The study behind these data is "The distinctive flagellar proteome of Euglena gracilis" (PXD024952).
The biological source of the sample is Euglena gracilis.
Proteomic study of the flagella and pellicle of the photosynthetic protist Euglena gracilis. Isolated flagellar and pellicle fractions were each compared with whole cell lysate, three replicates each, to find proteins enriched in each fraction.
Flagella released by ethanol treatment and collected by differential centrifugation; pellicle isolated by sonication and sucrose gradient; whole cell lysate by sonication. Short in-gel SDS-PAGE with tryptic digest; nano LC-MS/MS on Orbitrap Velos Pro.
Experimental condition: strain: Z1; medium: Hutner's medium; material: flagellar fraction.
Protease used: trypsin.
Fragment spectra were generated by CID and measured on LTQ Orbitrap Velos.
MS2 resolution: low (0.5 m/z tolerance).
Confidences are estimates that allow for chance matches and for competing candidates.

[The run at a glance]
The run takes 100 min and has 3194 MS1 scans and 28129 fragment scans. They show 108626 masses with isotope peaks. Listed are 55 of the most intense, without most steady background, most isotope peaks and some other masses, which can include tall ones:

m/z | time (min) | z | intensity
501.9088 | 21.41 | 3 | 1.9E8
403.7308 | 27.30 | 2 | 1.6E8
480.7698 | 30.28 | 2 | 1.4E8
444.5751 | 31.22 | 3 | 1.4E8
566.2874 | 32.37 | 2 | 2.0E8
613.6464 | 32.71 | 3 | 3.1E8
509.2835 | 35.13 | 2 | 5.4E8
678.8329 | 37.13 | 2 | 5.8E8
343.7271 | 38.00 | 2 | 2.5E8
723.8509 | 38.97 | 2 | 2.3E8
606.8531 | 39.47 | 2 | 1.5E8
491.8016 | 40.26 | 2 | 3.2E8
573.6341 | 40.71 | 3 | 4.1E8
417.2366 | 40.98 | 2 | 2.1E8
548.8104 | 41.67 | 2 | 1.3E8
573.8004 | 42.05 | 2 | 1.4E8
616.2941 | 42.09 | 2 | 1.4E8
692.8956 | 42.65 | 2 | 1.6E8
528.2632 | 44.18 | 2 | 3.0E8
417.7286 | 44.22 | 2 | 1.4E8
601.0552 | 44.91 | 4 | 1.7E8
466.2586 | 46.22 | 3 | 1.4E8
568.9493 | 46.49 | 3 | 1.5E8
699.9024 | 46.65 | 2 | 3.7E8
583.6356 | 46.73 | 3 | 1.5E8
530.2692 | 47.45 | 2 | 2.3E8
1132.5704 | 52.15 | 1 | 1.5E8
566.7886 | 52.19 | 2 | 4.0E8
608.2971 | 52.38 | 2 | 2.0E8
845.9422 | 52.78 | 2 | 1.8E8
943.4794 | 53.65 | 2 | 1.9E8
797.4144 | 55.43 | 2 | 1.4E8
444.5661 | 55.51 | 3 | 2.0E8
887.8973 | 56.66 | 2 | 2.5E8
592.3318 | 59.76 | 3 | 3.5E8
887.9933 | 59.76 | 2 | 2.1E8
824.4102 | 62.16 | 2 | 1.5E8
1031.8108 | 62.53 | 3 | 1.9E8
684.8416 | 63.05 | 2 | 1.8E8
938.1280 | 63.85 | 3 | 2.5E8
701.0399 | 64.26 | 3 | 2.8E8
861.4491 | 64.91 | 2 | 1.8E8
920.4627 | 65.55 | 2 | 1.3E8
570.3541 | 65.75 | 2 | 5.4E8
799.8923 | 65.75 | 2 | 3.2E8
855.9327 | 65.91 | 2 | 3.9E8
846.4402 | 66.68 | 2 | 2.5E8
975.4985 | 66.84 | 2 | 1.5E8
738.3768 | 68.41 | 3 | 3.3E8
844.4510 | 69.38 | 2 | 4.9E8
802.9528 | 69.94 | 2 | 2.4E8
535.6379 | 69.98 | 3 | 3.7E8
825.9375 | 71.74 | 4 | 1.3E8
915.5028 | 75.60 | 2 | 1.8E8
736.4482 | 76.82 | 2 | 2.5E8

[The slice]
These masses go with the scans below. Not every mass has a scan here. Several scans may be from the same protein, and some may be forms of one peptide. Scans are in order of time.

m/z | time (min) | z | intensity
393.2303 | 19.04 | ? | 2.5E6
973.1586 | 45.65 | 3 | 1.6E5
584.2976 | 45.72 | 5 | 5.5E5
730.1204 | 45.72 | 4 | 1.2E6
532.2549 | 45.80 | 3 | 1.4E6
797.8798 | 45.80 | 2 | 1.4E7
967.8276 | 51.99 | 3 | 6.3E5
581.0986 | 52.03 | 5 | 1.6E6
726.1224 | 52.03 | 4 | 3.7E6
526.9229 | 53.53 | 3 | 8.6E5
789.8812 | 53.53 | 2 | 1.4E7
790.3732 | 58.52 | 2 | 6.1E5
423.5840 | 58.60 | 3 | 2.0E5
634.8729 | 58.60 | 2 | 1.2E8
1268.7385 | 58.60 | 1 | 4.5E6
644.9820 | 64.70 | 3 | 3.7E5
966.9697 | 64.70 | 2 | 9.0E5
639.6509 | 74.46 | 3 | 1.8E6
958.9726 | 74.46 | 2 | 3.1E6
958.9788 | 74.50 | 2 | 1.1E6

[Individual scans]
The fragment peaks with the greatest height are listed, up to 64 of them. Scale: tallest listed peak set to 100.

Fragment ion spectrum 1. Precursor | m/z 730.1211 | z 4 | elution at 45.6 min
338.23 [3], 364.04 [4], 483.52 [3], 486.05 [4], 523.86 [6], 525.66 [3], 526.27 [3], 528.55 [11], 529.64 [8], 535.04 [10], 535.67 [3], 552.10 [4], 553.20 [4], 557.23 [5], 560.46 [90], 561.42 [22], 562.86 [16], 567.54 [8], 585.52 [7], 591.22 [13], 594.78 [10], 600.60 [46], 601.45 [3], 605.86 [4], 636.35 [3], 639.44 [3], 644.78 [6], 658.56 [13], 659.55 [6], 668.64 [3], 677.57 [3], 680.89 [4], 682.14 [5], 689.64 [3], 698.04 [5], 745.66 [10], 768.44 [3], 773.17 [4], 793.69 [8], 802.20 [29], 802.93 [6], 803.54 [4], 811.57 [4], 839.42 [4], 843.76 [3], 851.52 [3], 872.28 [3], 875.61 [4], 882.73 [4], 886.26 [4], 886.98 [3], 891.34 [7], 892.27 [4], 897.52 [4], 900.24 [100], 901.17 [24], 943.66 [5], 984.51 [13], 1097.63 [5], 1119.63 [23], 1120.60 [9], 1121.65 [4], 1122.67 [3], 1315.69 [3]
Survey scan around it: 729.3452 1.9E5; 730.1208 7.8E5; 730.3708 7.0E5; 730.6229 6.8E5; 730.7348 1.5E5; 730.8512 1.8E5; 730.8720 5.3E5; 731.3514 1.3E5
Candidates:
* HIANLHGNKDNFQLPVPM[Oxidation]C[Carbamidomethyl]NIINGGK [90%]
Protein: phosphopyruvate hydratase (eno29, Q9LEK6, Euglena gracilis)
Annotation: 900.24 = b16++, 560.46 = y10++, 600.60 = b16+++, 802.20 = b14++, 1119.63 = y10, 658.56 = y12++, 535.04 = b14+++, 745.66 = b13++, 1120.60 = y10 M+1, 839.42 = b8-H2O, 875.61 = y8, 1315.69 = y12

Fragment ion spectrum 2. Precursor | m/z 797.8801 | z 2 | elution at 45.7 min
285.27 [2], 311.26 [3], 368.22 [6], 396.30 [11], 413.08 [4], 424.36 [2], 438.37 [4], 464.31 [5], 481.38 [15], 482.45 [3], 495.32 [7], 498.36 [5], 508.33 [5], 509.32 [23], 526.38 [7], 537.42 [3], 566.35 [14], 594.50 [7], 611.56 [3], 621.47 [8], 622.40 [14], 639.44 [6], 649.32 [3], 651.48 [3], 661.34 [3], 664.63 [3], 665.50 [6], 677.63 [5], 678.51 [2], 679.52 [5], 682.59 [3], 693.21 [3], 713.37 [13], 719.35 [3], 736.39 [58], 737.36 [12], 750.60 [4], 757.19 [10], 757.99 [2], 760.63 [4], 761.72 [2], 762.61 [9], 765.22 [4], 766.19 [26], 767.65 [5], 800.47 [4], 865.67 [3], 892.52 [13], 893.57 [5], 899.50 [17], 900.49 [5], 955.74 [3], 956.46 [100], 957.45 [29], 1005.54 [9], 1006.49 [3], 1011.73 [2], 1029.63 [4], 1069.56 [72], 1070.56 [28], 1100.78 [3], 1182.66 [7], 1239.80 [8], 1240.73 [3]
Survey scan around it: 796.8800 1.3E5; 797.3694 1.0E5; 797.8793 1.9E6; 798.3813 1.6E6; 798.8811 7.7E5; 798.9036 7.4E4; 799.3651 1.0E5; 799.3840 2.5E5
Candidates:
* IGANGILGVSM[Oxidation]AC[Carbamidomethyl]C[Carbamidomethyl]R [99%]
Protein: phosphopyruvate hydratase (eno29, Q9LEK6, Euglena gracilis)
Annotation: 956.46 = y8, 1069.56 = y9, 957.45 = y8 M+1, 1070.56 = y9 M+1, 509.32 = b6-NH3, 899.50 = y7, 566.35 = y4, 622.40 = b7-NH3, 713.37 = y5, 396.30 = b5-NH3, 621.47 = b7-H2O, 1239.80 = y11, 526.38 = b6, 1182.66 = y10, 495.32 = y3, 639.44 = b7, 900.49 = y7 M+1, 508.33 = b6-H2O, 679.52 = b8-NH3, 498.36 = a6, 800.47 = y6, 1029.63 = b11, 1100.78 = b12, 1240.73 = y11 M+1, 865.67 = b10-NH3, 1011.73 = b11-H2O

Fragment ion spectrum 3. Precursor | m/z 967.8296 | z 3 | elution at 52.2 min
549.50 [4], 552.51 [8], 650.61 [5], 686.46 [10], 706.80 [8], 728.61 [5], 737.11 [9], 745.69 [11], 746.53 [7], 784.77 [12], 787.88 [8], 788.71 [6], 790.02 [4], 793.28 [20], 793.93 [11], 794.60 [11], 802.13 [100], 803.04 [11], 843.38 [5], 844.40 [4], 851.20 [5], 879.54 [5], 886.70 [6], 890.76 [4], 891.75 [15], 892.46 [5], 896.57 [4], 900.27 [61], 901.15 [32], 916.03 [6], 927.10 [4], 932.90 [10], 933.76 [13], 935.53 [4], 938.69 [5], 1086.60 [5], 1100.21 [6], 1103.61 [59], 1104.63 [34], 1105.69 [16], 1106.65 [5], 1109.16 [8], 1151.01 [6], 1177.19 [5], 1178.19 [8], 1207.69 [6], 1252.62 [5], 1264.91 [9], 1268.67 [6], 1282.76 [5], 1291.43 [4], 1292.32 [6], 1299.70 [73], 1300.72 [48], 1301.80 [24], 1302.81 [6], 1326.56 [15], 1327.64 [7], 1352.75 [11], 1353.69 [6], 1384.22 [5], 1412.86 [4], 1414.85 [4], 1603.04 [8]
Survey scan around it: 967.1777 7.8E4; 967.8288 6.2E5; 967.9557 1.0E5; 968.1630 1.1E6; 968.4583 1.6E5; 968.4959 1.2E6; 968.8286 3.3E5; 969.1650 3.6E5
Against scan 1, the neutral mass is about 15.99 Da lighter. The peaks in common include that scan's b13++, b14++ and b16++. Shifted by that mass, divided by the ion's charge: that scan's y10 to 1103.61, y10++ to 552.51, y12 to 1299.70, y12++ to 650.61.
Candidates:
* HIANLHGNKDNFQLPVPMC[Carbamidomethyl]NIINGGK [90%]
Protein: phosphopyruvate hydratase (eno29, Q9LEK6, Euglena gracilis)
Annotation: 802.13 = b14++, 1299.70 = y12, 900.27 = b16++, 1103.61 = y10, 1300.72 = y12 M+1, 1104.63 = y10 M+1, 1326.56 = y24++, 745.69 = b13++, 686.46 = b6, 706.80 = y13++, 552.51 = y10++, 1603.04 = b14, 1207.69 = b21++, 650.61 = y12++, 1086.60 = y10-NH3, 1177.19 = y21++, 1412.86 = y13, 549.50 = b5

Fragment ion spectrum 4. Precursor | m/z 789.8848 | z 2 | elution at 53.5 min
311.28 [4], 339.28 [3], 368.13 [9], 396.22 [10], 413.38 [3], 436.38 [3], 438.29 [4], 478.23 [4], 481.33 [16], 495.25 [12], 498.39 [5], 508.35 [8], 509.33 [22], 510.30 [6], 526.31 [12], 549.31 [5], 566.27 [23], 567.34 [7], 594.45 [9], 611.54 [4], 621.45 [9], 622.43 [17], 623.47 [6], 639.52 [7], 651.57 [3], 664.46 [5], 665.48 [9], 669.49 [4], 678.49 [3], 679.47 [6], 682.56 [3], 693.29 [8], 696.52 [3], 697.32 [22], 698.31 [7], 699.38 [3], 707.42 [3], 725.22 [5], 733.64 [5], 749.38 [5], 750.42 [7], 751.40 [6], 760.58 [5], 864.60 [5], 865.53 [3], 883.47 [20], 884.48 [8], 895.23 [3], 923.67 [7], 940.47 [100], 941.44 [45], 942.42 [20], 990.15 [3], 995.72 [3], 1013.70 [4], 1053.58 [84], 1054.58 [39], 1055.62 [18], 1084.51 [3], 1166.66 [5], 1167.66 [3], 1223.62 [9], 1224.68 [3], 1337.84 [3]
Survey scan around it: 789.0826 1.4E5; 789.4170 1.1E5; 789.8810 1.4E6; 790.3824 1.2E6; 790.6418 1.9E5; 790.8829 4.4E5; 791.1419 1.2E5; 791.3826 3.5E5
Compared with scan 2, the neutral mass is about 15.99 Da lighter. Shared peaks include that scan's b6, b7, y3 and y4. Moved by the same mass: scan 2's b11 to 1013.70, b12 to 1084.51, y5 to 697.32, y7 to 883.47, y8 to 940.47.
Candidates:
* IGANGILGVSMAC[Carbamidomethyl]C[Carbamidomethyl]R [99%]
Protein: phosphopyruvate hydratase (eno29, Q9LEK6, Euglena gracilis)
Annotation: 940.47 = y8, 1053.58 = y9, 941.44 = y8 M+1, 1054.58 = y9 M+1, 566.27 = y4, 509.33 = b6-NH3, 697.32 = y5, 883.47 = y7, 622.43 = b7-NH3, 495.25 = y3, 526.31 = b6, 396.22 = b5-NH3, 621.45 = b7-H2O, 1223.62 = y11, 508.35 = b6-H2O, 884.48 = y7 M+1, 639.52 = b7, 698.31 = y5 M+1, 567.34 = y4 M+1, 679.47 = b8-NH3, 510.30 = b6-NH3 M+1, 623.47 = b7-NH3 M+1, 1166.66 = y10, 549.31 = y4-NH3, 498.39 = a6, 864.60 = b10-H2O, 669.49 = y12++, 478.23 = y3-NH3, 611.54 = a7, 1013.70 = b11, 678.49 = b8-H2O, 339.28 = b4-NH3, 1224.68 = y11 M+1, 413.38 = b5, 696.52 = b8, 995.72 = b11-H2O, 1084.51 = b12, 1167.66 = y10 M+1

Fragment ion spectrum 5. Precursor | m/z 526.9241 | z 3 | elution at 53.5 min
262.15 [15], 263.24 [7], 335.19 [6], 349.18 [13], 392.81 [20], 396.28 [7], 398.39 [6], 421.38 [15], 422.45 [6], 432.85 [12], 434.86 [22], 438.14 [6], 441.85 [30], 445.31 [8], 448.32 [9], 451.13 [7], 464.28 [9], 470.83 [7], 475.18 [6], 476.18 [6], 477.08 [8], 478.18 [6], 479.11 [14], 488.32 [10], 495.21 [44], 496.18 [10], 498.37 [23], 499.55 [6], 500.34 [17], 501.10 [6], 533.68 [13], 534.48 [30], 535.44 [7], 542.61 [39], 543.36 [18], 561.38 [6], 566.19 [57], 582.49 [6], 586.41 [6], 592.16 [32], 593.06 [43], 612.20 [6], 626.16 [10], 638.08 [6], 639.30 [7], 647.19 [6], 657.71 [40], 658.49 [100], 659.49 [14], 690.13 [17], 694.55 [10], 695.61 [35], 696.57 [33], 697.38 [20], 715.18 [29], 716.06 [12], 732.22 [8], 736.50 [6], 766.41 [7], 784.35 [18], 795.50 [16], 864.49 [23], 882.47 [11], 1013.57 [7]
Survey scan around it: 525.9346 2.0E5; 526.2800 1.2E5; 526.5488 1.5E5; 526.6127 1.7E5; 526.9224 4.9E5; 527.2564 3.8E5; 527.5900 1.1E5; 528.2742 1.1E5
Same neutral mass as scan 4, in a different charge state and at about the same time. Recurring here: scan 4's b7, b11, y3 and y4.
Candidates:
* IGANGILGVSMAC[Carbamidomethyl]C[Carbamidomethyl]R [99%]
Protein: phosphopyruvate hydratase (eno29, Q9LEK6, Euglena gracilis)
Annotation: 566.19 = y4, 495.21 = y3, 542.61 = b12++, 441.85 = b10++, 864.49 = b10-H2O, 498.37 = a6 or b11-H2O++, 392.81 = y6++, 784.35 = y6, 795.50 = b9, 349.18 = y5++ or b8++, 432.85 = b10-H2O++, 882.47 = b10, 496.18 = y3 M+1, 766.41 = y6-H2O, 1013.57 = b11, 470.83 = y8++, 396.28 = b5-NH3, 639.30 = b7, 335.19 = y2, 398.39 = b9++

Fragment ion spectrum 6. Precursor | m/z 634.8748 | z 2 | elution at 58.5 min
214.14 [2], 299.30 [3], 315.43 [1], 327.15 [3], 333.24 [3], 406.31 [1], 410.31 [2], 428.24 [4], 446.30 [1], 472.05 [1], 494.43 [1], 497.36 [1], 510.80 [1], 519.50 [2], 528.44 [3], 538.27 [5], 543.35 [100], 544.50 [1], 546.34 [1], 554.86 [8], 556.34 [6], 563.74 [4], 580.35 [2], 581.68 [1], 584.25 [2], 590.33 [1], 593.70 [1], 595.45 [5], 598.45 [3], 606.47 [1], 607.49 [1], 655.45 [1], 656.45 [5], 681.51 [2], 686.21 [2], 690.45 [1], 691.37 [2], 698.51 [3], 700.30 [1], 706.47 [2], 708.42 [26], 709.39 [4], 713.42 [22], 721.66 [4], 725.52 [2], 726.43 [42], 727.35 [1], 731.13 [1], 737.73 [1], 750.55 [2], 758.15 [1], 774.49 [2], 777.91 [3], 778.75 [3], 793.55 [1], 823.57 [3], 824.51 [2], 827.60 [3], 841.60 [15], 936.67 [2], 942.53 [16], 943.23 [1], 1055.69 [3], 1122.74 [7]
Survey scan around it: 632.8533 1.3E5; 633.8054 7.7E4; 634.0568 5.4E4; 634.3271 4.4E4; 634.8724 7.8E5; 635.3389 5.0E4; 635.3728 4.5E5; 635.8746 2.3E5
Candidates:
* AAALTQGIPLWK [99%]
Protein: phosphopyruvate hydratase (eno29, Q9LEK6, Euglena gracilis)
Annotation: 543.35 = y4, 726.43 = b8, 708.42 = b8-H2O, 713.42 = y6, 942.53 = y8, 841.60 = y7, 554.86 = y10-H2O++, 1122.74 = b11, 556.34 = b6, 656.45 = y5, 538.27 = b6-H2O, 595.45 = b7-H2O, 698.51 = a8, 327.15 = b4, 823.57 = b9, 333.24 = y2, 1055.69 = y9, 299.30 = a4, 410.31 = b5-H2O, 936.67 = b10, 214.14 = b3, 727.35 = b8 M+1, 446.30 = y3, 544.50 = y4 M+1

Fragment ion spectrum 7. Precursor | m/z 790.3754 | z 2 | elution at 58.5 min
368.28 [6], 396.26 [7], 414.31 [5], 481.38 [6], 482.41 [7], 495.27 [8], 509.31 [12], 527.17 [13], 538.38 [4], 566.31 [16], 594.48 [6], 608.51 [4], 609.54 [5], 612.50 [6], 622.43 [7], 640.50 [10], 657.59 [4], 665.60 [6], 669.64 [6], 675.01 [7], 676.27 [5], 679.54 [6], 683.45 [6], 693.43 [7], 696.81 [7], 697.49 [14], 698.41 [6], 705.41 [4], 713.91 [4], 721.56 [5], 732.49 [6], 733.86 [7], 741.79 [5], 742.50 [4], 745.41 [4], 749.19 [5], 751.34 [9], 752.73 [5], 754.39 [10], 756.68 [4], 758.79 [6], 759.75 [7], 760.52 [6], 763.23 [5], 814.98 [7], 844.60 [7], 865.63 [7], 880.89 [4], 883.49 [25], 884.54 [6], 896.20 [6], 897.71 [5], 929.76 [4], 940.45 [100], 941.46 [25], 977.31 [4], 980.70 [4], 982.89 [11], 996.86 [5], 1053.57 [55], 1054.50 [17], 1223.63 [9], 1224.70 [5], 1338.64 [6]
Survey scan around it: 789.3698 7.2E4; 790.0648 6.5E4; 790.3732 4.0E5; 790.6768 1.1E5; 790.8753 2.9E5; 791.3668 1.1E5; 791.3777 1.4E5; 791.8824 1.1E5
Relative to scan 4, this peptide measures about 0.98 Da heavier. The peaks in common include that scan's y3, y4, y8, y9 and y11.
Candidates:
* IGAN[Deamidated]GILGVSMAC[Carbamidomethyl]C[Carbamidomethyl]R [95%]
Protein: phosphopyruvate hydratase (eno29, Q9LEK6, Euglena gracilis)
Annotation: 940.45 = y8, 1053.57 = y9, 883.49 = y7 or b10, 941.46 = y8 M+1, 1054.50 = y9 M+1, 566.31 = y4, 697.49 = b8, 509.31 = b6-H2O, 640.50 = b7, 1223.63 = y11, 495.27 = y3, 396.26 = b5-H2O, 622.43 = b7-H2O, 865.63 = b10-H2O, 1338.64 = y12, 679.54 = b8-H2O, 698.41 = b8 M+1, 414.31 = b5, 1224.70 = y11 M+1, 705.41 = y13++

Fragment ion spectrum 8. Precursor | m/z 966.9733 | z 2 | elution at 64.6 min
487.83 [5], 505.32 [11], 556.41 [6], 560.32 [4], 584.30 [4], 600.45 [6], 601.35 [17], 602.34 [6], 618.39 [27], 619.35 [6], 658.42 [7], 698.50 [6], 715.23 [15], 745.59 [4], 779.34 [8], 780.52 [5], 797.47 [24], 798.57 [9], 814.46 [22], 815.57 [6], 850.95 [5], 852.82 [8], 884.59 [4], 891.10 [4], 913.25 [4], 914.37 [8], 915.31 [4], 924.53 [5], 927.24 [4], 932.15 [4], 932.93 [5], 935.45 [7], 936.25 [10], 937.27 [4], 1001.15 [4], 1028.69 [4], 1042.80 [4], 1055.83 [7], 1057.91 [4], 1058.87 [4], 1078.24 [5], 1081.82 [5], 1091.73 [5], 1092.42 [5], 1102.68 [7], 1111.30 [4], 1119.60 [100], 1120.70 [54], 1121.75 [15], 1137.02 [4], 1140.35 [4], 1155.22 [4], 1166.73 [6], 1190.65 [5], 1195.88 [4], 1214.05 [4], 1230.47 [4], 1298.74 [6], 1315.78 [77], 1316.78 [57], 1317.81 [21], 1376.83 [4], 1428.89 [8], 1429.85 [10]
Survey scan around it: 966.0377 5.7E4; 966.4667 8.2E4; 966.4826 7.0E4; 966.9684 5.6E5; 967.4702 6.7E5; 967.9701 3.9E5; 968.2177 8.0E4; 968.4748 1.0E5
Candidates:
* DNFQLPVPM[Oxidation]C[Carbamidomethyl]NIINGGK [99%]
Protein: phosphopyruvate hydratase (eno29, Q9LEK6, Euglena gracilis)
Annotation: 1119.60 = y10, 1315.78 = y12, 1316.78 = y12 M+1, 1120.70 = y10 M+1, 618.39 = b5, 797.47 = b7-NH3, 814.46 = b7, 601.35 = y6 or b5-NH3, 505.32 = b4, 798.57 = b7-NH3 M+1, 1428.89 = y13, 815.57 = b7 M+1, 600.45 = b5-H2O, 1298.74 = y12-NH3, 619.35 = b5 M+1

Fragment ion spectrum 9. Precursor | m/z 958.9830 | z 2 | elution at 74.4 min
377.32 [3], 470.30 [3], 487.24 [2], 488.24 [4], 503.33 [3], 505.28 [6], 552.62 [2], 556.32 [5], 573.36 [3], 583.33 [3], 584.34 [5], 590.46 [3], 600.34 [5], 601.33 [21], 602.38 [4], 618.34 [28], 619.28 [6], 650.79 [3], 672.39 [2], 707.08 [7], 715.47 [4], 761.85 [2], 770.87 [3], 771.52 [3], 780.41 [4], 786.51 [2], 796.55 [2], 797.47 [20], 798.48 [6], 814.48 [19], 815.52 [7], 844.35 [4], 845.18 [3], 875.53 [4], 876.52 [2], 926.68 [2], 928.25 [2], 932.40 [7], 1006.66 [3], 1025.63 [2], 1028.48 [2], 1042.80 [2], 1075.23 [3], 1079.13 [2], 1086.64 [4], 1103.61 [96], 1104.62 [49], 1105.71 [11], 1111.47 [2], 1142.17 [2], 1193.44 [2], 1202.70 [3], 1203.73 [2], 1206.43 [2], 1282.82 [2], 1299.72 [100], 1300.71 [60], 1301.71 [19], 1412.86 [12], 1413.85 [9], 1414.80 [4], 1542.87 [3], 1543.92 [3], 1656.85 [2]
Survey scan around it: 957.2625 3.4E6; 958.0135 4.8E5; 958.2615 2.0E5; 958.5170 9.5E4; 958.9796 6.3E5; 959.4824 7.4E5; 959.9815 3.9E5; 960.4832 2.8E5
Against scan 8, this peptide measures about 15.98 Da lighter. The peaks in common include that scan's b4, b5 and b7. Moved by the same mass: scan 8's y10 to 1103.61, y12 to 1299.72, y13 to 1412.86.
Candidates:
* DNFQLPVPMC[Carbamidomethyl]NIINGGK [90%]
Protein: phosphopyruvate hydratase (eno29, Q9LEK6, Euglena gracilis)
Annotation: 1299.72 = y12, 1103.61 = y10, 1300.71 = y12 M+1, 1104.62 = y10 M+1, 618.34 = b5, 601.33 = b5-NH3, 797.47 = b7-NH3, 814.48 = b7, 1412.86 = y13, 1413.85 = y13 M+1, 707.08 = y13++, 815.52 = b7 M+1, 505.28 = b4, 619.28 = b5 M+1, 798.48 = b7-NH3 M+1, 584.34 = y6-NH3, 600.34 = b5-H2O, 602.38 = b5-NH3 M+1, 875.53 = y8, 488.24 = b4-NH3, 1086.64 = y10-NH3, 377.32 = b3, 590.46 = a5, 470.30 = y5-H2O, 770.87 = y14++, 1542.87 = b13, 1543.92 = b13 M+1, 583.33 = y6-H2O, 1006.66 = y9, 796.55 = b7-H2O, 1025.63 = b9-NH3, 487.24 = b4-H2O, 876.52 = y8 M+1, 786.51 = a7, 1656.85 = b14

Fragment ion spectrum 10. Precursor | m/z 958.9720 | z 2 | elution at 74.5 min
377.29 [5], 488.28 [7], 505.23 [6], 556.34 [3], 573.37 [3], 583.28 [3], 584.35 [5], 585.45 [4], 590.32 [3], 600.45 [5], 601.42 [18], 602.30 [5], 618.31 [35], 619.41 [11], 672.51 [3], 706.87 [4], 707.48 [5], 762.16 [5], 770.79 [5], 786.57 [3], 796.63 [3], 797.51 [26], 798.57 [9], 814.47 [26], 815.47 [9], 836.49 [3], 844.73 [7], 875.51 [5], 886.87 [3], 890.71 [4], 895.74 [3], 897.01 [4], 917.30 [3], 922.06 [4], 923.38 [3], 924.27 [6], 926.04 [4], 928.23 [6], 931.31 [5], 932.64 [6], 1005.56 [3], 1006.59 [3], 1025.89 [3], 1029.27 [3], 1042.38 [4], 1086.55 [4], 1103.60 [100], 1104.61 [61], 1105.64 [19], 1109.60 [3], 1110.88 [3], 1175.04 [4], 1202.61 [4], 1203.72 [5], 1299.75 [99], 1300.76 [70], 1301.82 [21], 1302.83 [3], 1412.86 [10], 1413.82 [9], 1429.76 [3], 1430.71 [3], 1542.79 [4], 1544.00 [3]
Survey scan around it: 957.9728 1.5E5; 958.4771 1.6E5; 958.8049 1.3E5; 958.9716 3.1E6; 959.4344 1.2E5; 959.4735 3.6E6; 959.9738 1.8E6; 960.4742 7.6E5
Same precursor as scan 9 and at about the same time. Recurring here: scan 9's b5, b7, b13, y8, y9, y10, y12 and y13.
Candidates:
* DNFQLPVPMC[Carbamidomethyl]NIINGGK [99%]
Protein: phosphopyruvate hydratase (eno29, Q9LEK6, Euglena gracilis)
Annotation: 1103.60 = y10, 1299.75 = y12, 1300.76 = y12 M+1, 1104.61 = y10 M+1, 618.31 = b5, 814.47 = b7, 797.51 = b7-NH3, 601.42 = y6, 619.41 = b5 M+1, 1412.86 = y13, 798.57 = b7-NH3 M+1, 1413.82 = y13 M+1, 815.47 = b7 M+1, 505.23 = b4, 377.29 = b3, 875.51 = y8, 584.35 = y6-NH3, 602.30 = y6 M+1, 600.45 = b5-H2O, 1086.55 = y10-NH3, 1542.79 = b13, 590.32 = a5, 786.57 = a7, 1429.76 = b12, 1430.71 = b12 M+1, 1006.59 = y9

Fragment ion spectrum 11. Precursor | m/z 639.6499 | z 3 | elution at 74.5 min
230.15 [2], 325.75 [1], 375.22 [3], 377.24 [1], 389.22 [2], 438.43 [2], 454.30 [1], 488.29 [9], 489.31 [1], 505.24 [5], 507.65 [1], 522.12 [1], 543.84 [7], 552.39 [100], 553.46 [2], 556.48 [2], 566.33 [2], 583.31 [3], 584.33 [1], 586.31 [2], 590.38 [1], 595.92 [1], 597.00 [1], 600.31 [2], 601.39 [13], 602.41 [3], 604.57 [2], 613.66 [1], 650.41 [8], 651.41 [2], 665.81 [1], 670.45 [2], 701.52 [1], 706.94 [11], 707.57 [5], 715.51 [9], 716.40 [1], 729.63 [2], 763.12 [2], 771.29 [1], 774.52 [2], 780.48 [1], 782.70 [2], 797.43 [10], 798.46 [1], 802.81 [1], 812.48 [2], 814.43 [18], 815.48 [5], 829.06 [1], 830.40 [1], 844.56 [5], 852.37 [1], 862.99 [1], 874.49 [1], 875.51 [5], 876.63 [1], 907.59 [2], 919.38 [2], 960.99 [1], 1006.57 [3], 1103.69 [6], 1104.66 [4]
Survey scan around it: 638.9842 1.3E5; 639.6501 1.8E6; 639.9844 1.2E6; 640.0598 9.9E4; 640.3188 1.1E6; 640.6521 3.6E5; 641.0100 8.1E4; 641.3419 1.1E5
Same neutral mass as scan 10, in a different charge state and at about the same time. Shared peaks include scan 10's b4, b7, y6, y8, y9 and y10.
Candidates:
* DNFQLPVPMC[Carbamidomethyl]NIINGGK [99%]
Protein: phosphopyruvate hydratase (eno29, Q9LEK6, Euglena gracilis)
Annotation: 552.39 = y10++, 814.43 = b7, 601.39 = y6, 706.94 = y13++, 797.43 = b7-NH3, 488.29 = y5, 715.51 = y7, 650.41 = y12++, 1103.69 = y10, 815.48 = b7 M+1, 844.56 = y15++, 875.51 = y8, 505.24 = b4, 1104.66 = y10 M+1, 1006.57 = y9, 602.41 = y6 M+1, 375.22 = y4, 876.63 = y8 M+1, 489.31 = y5 M+1, 798.46 = b7-NH3 M+1, 716.40 = y7 M+1

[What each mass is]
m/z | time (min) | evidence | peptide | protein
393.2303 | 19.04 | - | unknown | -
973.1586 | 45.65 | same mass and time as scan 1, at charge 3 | HIANLHGNKDNFQLPVPM[Oxidation]C[Carbamidomethyl]NIINGGK | eno29
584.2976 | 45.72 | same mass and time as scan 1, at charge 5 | HIANLHGNKDNFQLPVPM[Oxidation]C[Carbamidomethyl]NIINGGK | eno29
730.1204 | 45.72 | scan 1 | HIANLHGNKDNFQLPVPM[Oxidation]C[Carbamidomethyl]NIINGGK | eno29
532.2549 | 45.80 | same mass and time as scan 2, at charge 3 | IGANGILGVSM[Oxidation]AC[Carbamidomethyl]C[Carbamidomethyl]R | eno29
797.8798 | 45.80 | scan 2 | IGANGILGVSM[Oxidation]AC[Carbamidomethyl]C[Carbamidomethyl]R | eno29
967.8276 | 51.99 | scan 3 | HIANLHGNKDNFQLPVPMC[Carbamidomethyl]NIINGGK | eno29
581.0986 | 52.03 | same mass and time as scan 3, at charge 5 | HIANLHGNKDNFQLPVPMC[Carbamidomethyl]NIINGGK | eno29
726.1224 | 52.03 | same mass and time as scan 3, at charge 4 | HIANLHGNKDNFQLPVPMC[Carbamidomethyl]NIINGGK | eno29
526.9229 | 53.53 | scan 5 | IGANGILGVSMAC[Carbamidomethyl]C[Carbamidomethyl]R | eno29
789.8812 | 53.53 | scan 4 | IGANGILGVSMAC[Carbamidomethyl]C[Carbamidomethyl]R | eno29
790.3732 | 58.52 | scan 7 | IGAN[Deamidated]GILGVSMAC[Carbamidomethyl]C[Carbamidomethyl]R | eno29
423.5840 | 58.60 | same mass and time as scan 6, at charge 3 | AAALTQGIPLWK | eno29
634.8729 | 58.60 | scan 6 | AAALTQGIPLWK | eno29
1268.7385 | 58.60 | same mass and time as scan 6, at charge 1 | AAALTQGIPLWK | eno29
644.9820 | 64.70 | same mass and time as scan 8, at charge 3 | DNFQLPVPM[Oxidation]C[Carbamidomethyl]NIINGGK | eno29
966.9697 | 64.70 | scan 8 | DNFQLPVPM[Oxidation]C[Carbamidomethyl]NIINGGK | eno29
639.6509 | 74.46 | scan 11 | DNFQLPVPMC[Carbamidomethyl]NIINGGK | eno29
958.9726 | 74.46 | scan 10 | DNFQLPVPMC[Carbamidomethyl]NIINGGK | eno29
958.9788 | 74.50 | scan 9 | DNFQLPVPMC[Carbamidomethyl]NIINGGK | eno29

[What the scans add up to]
- Scans 1, 2, 3, 4, 5, 6, 7, 8, 9, 10 and 11: 4 peptides of phosphopyruvate hydratase (eno29, Q9LEK6, Euglena gracilis). These scans cover residues 159-211 of its 485 residues.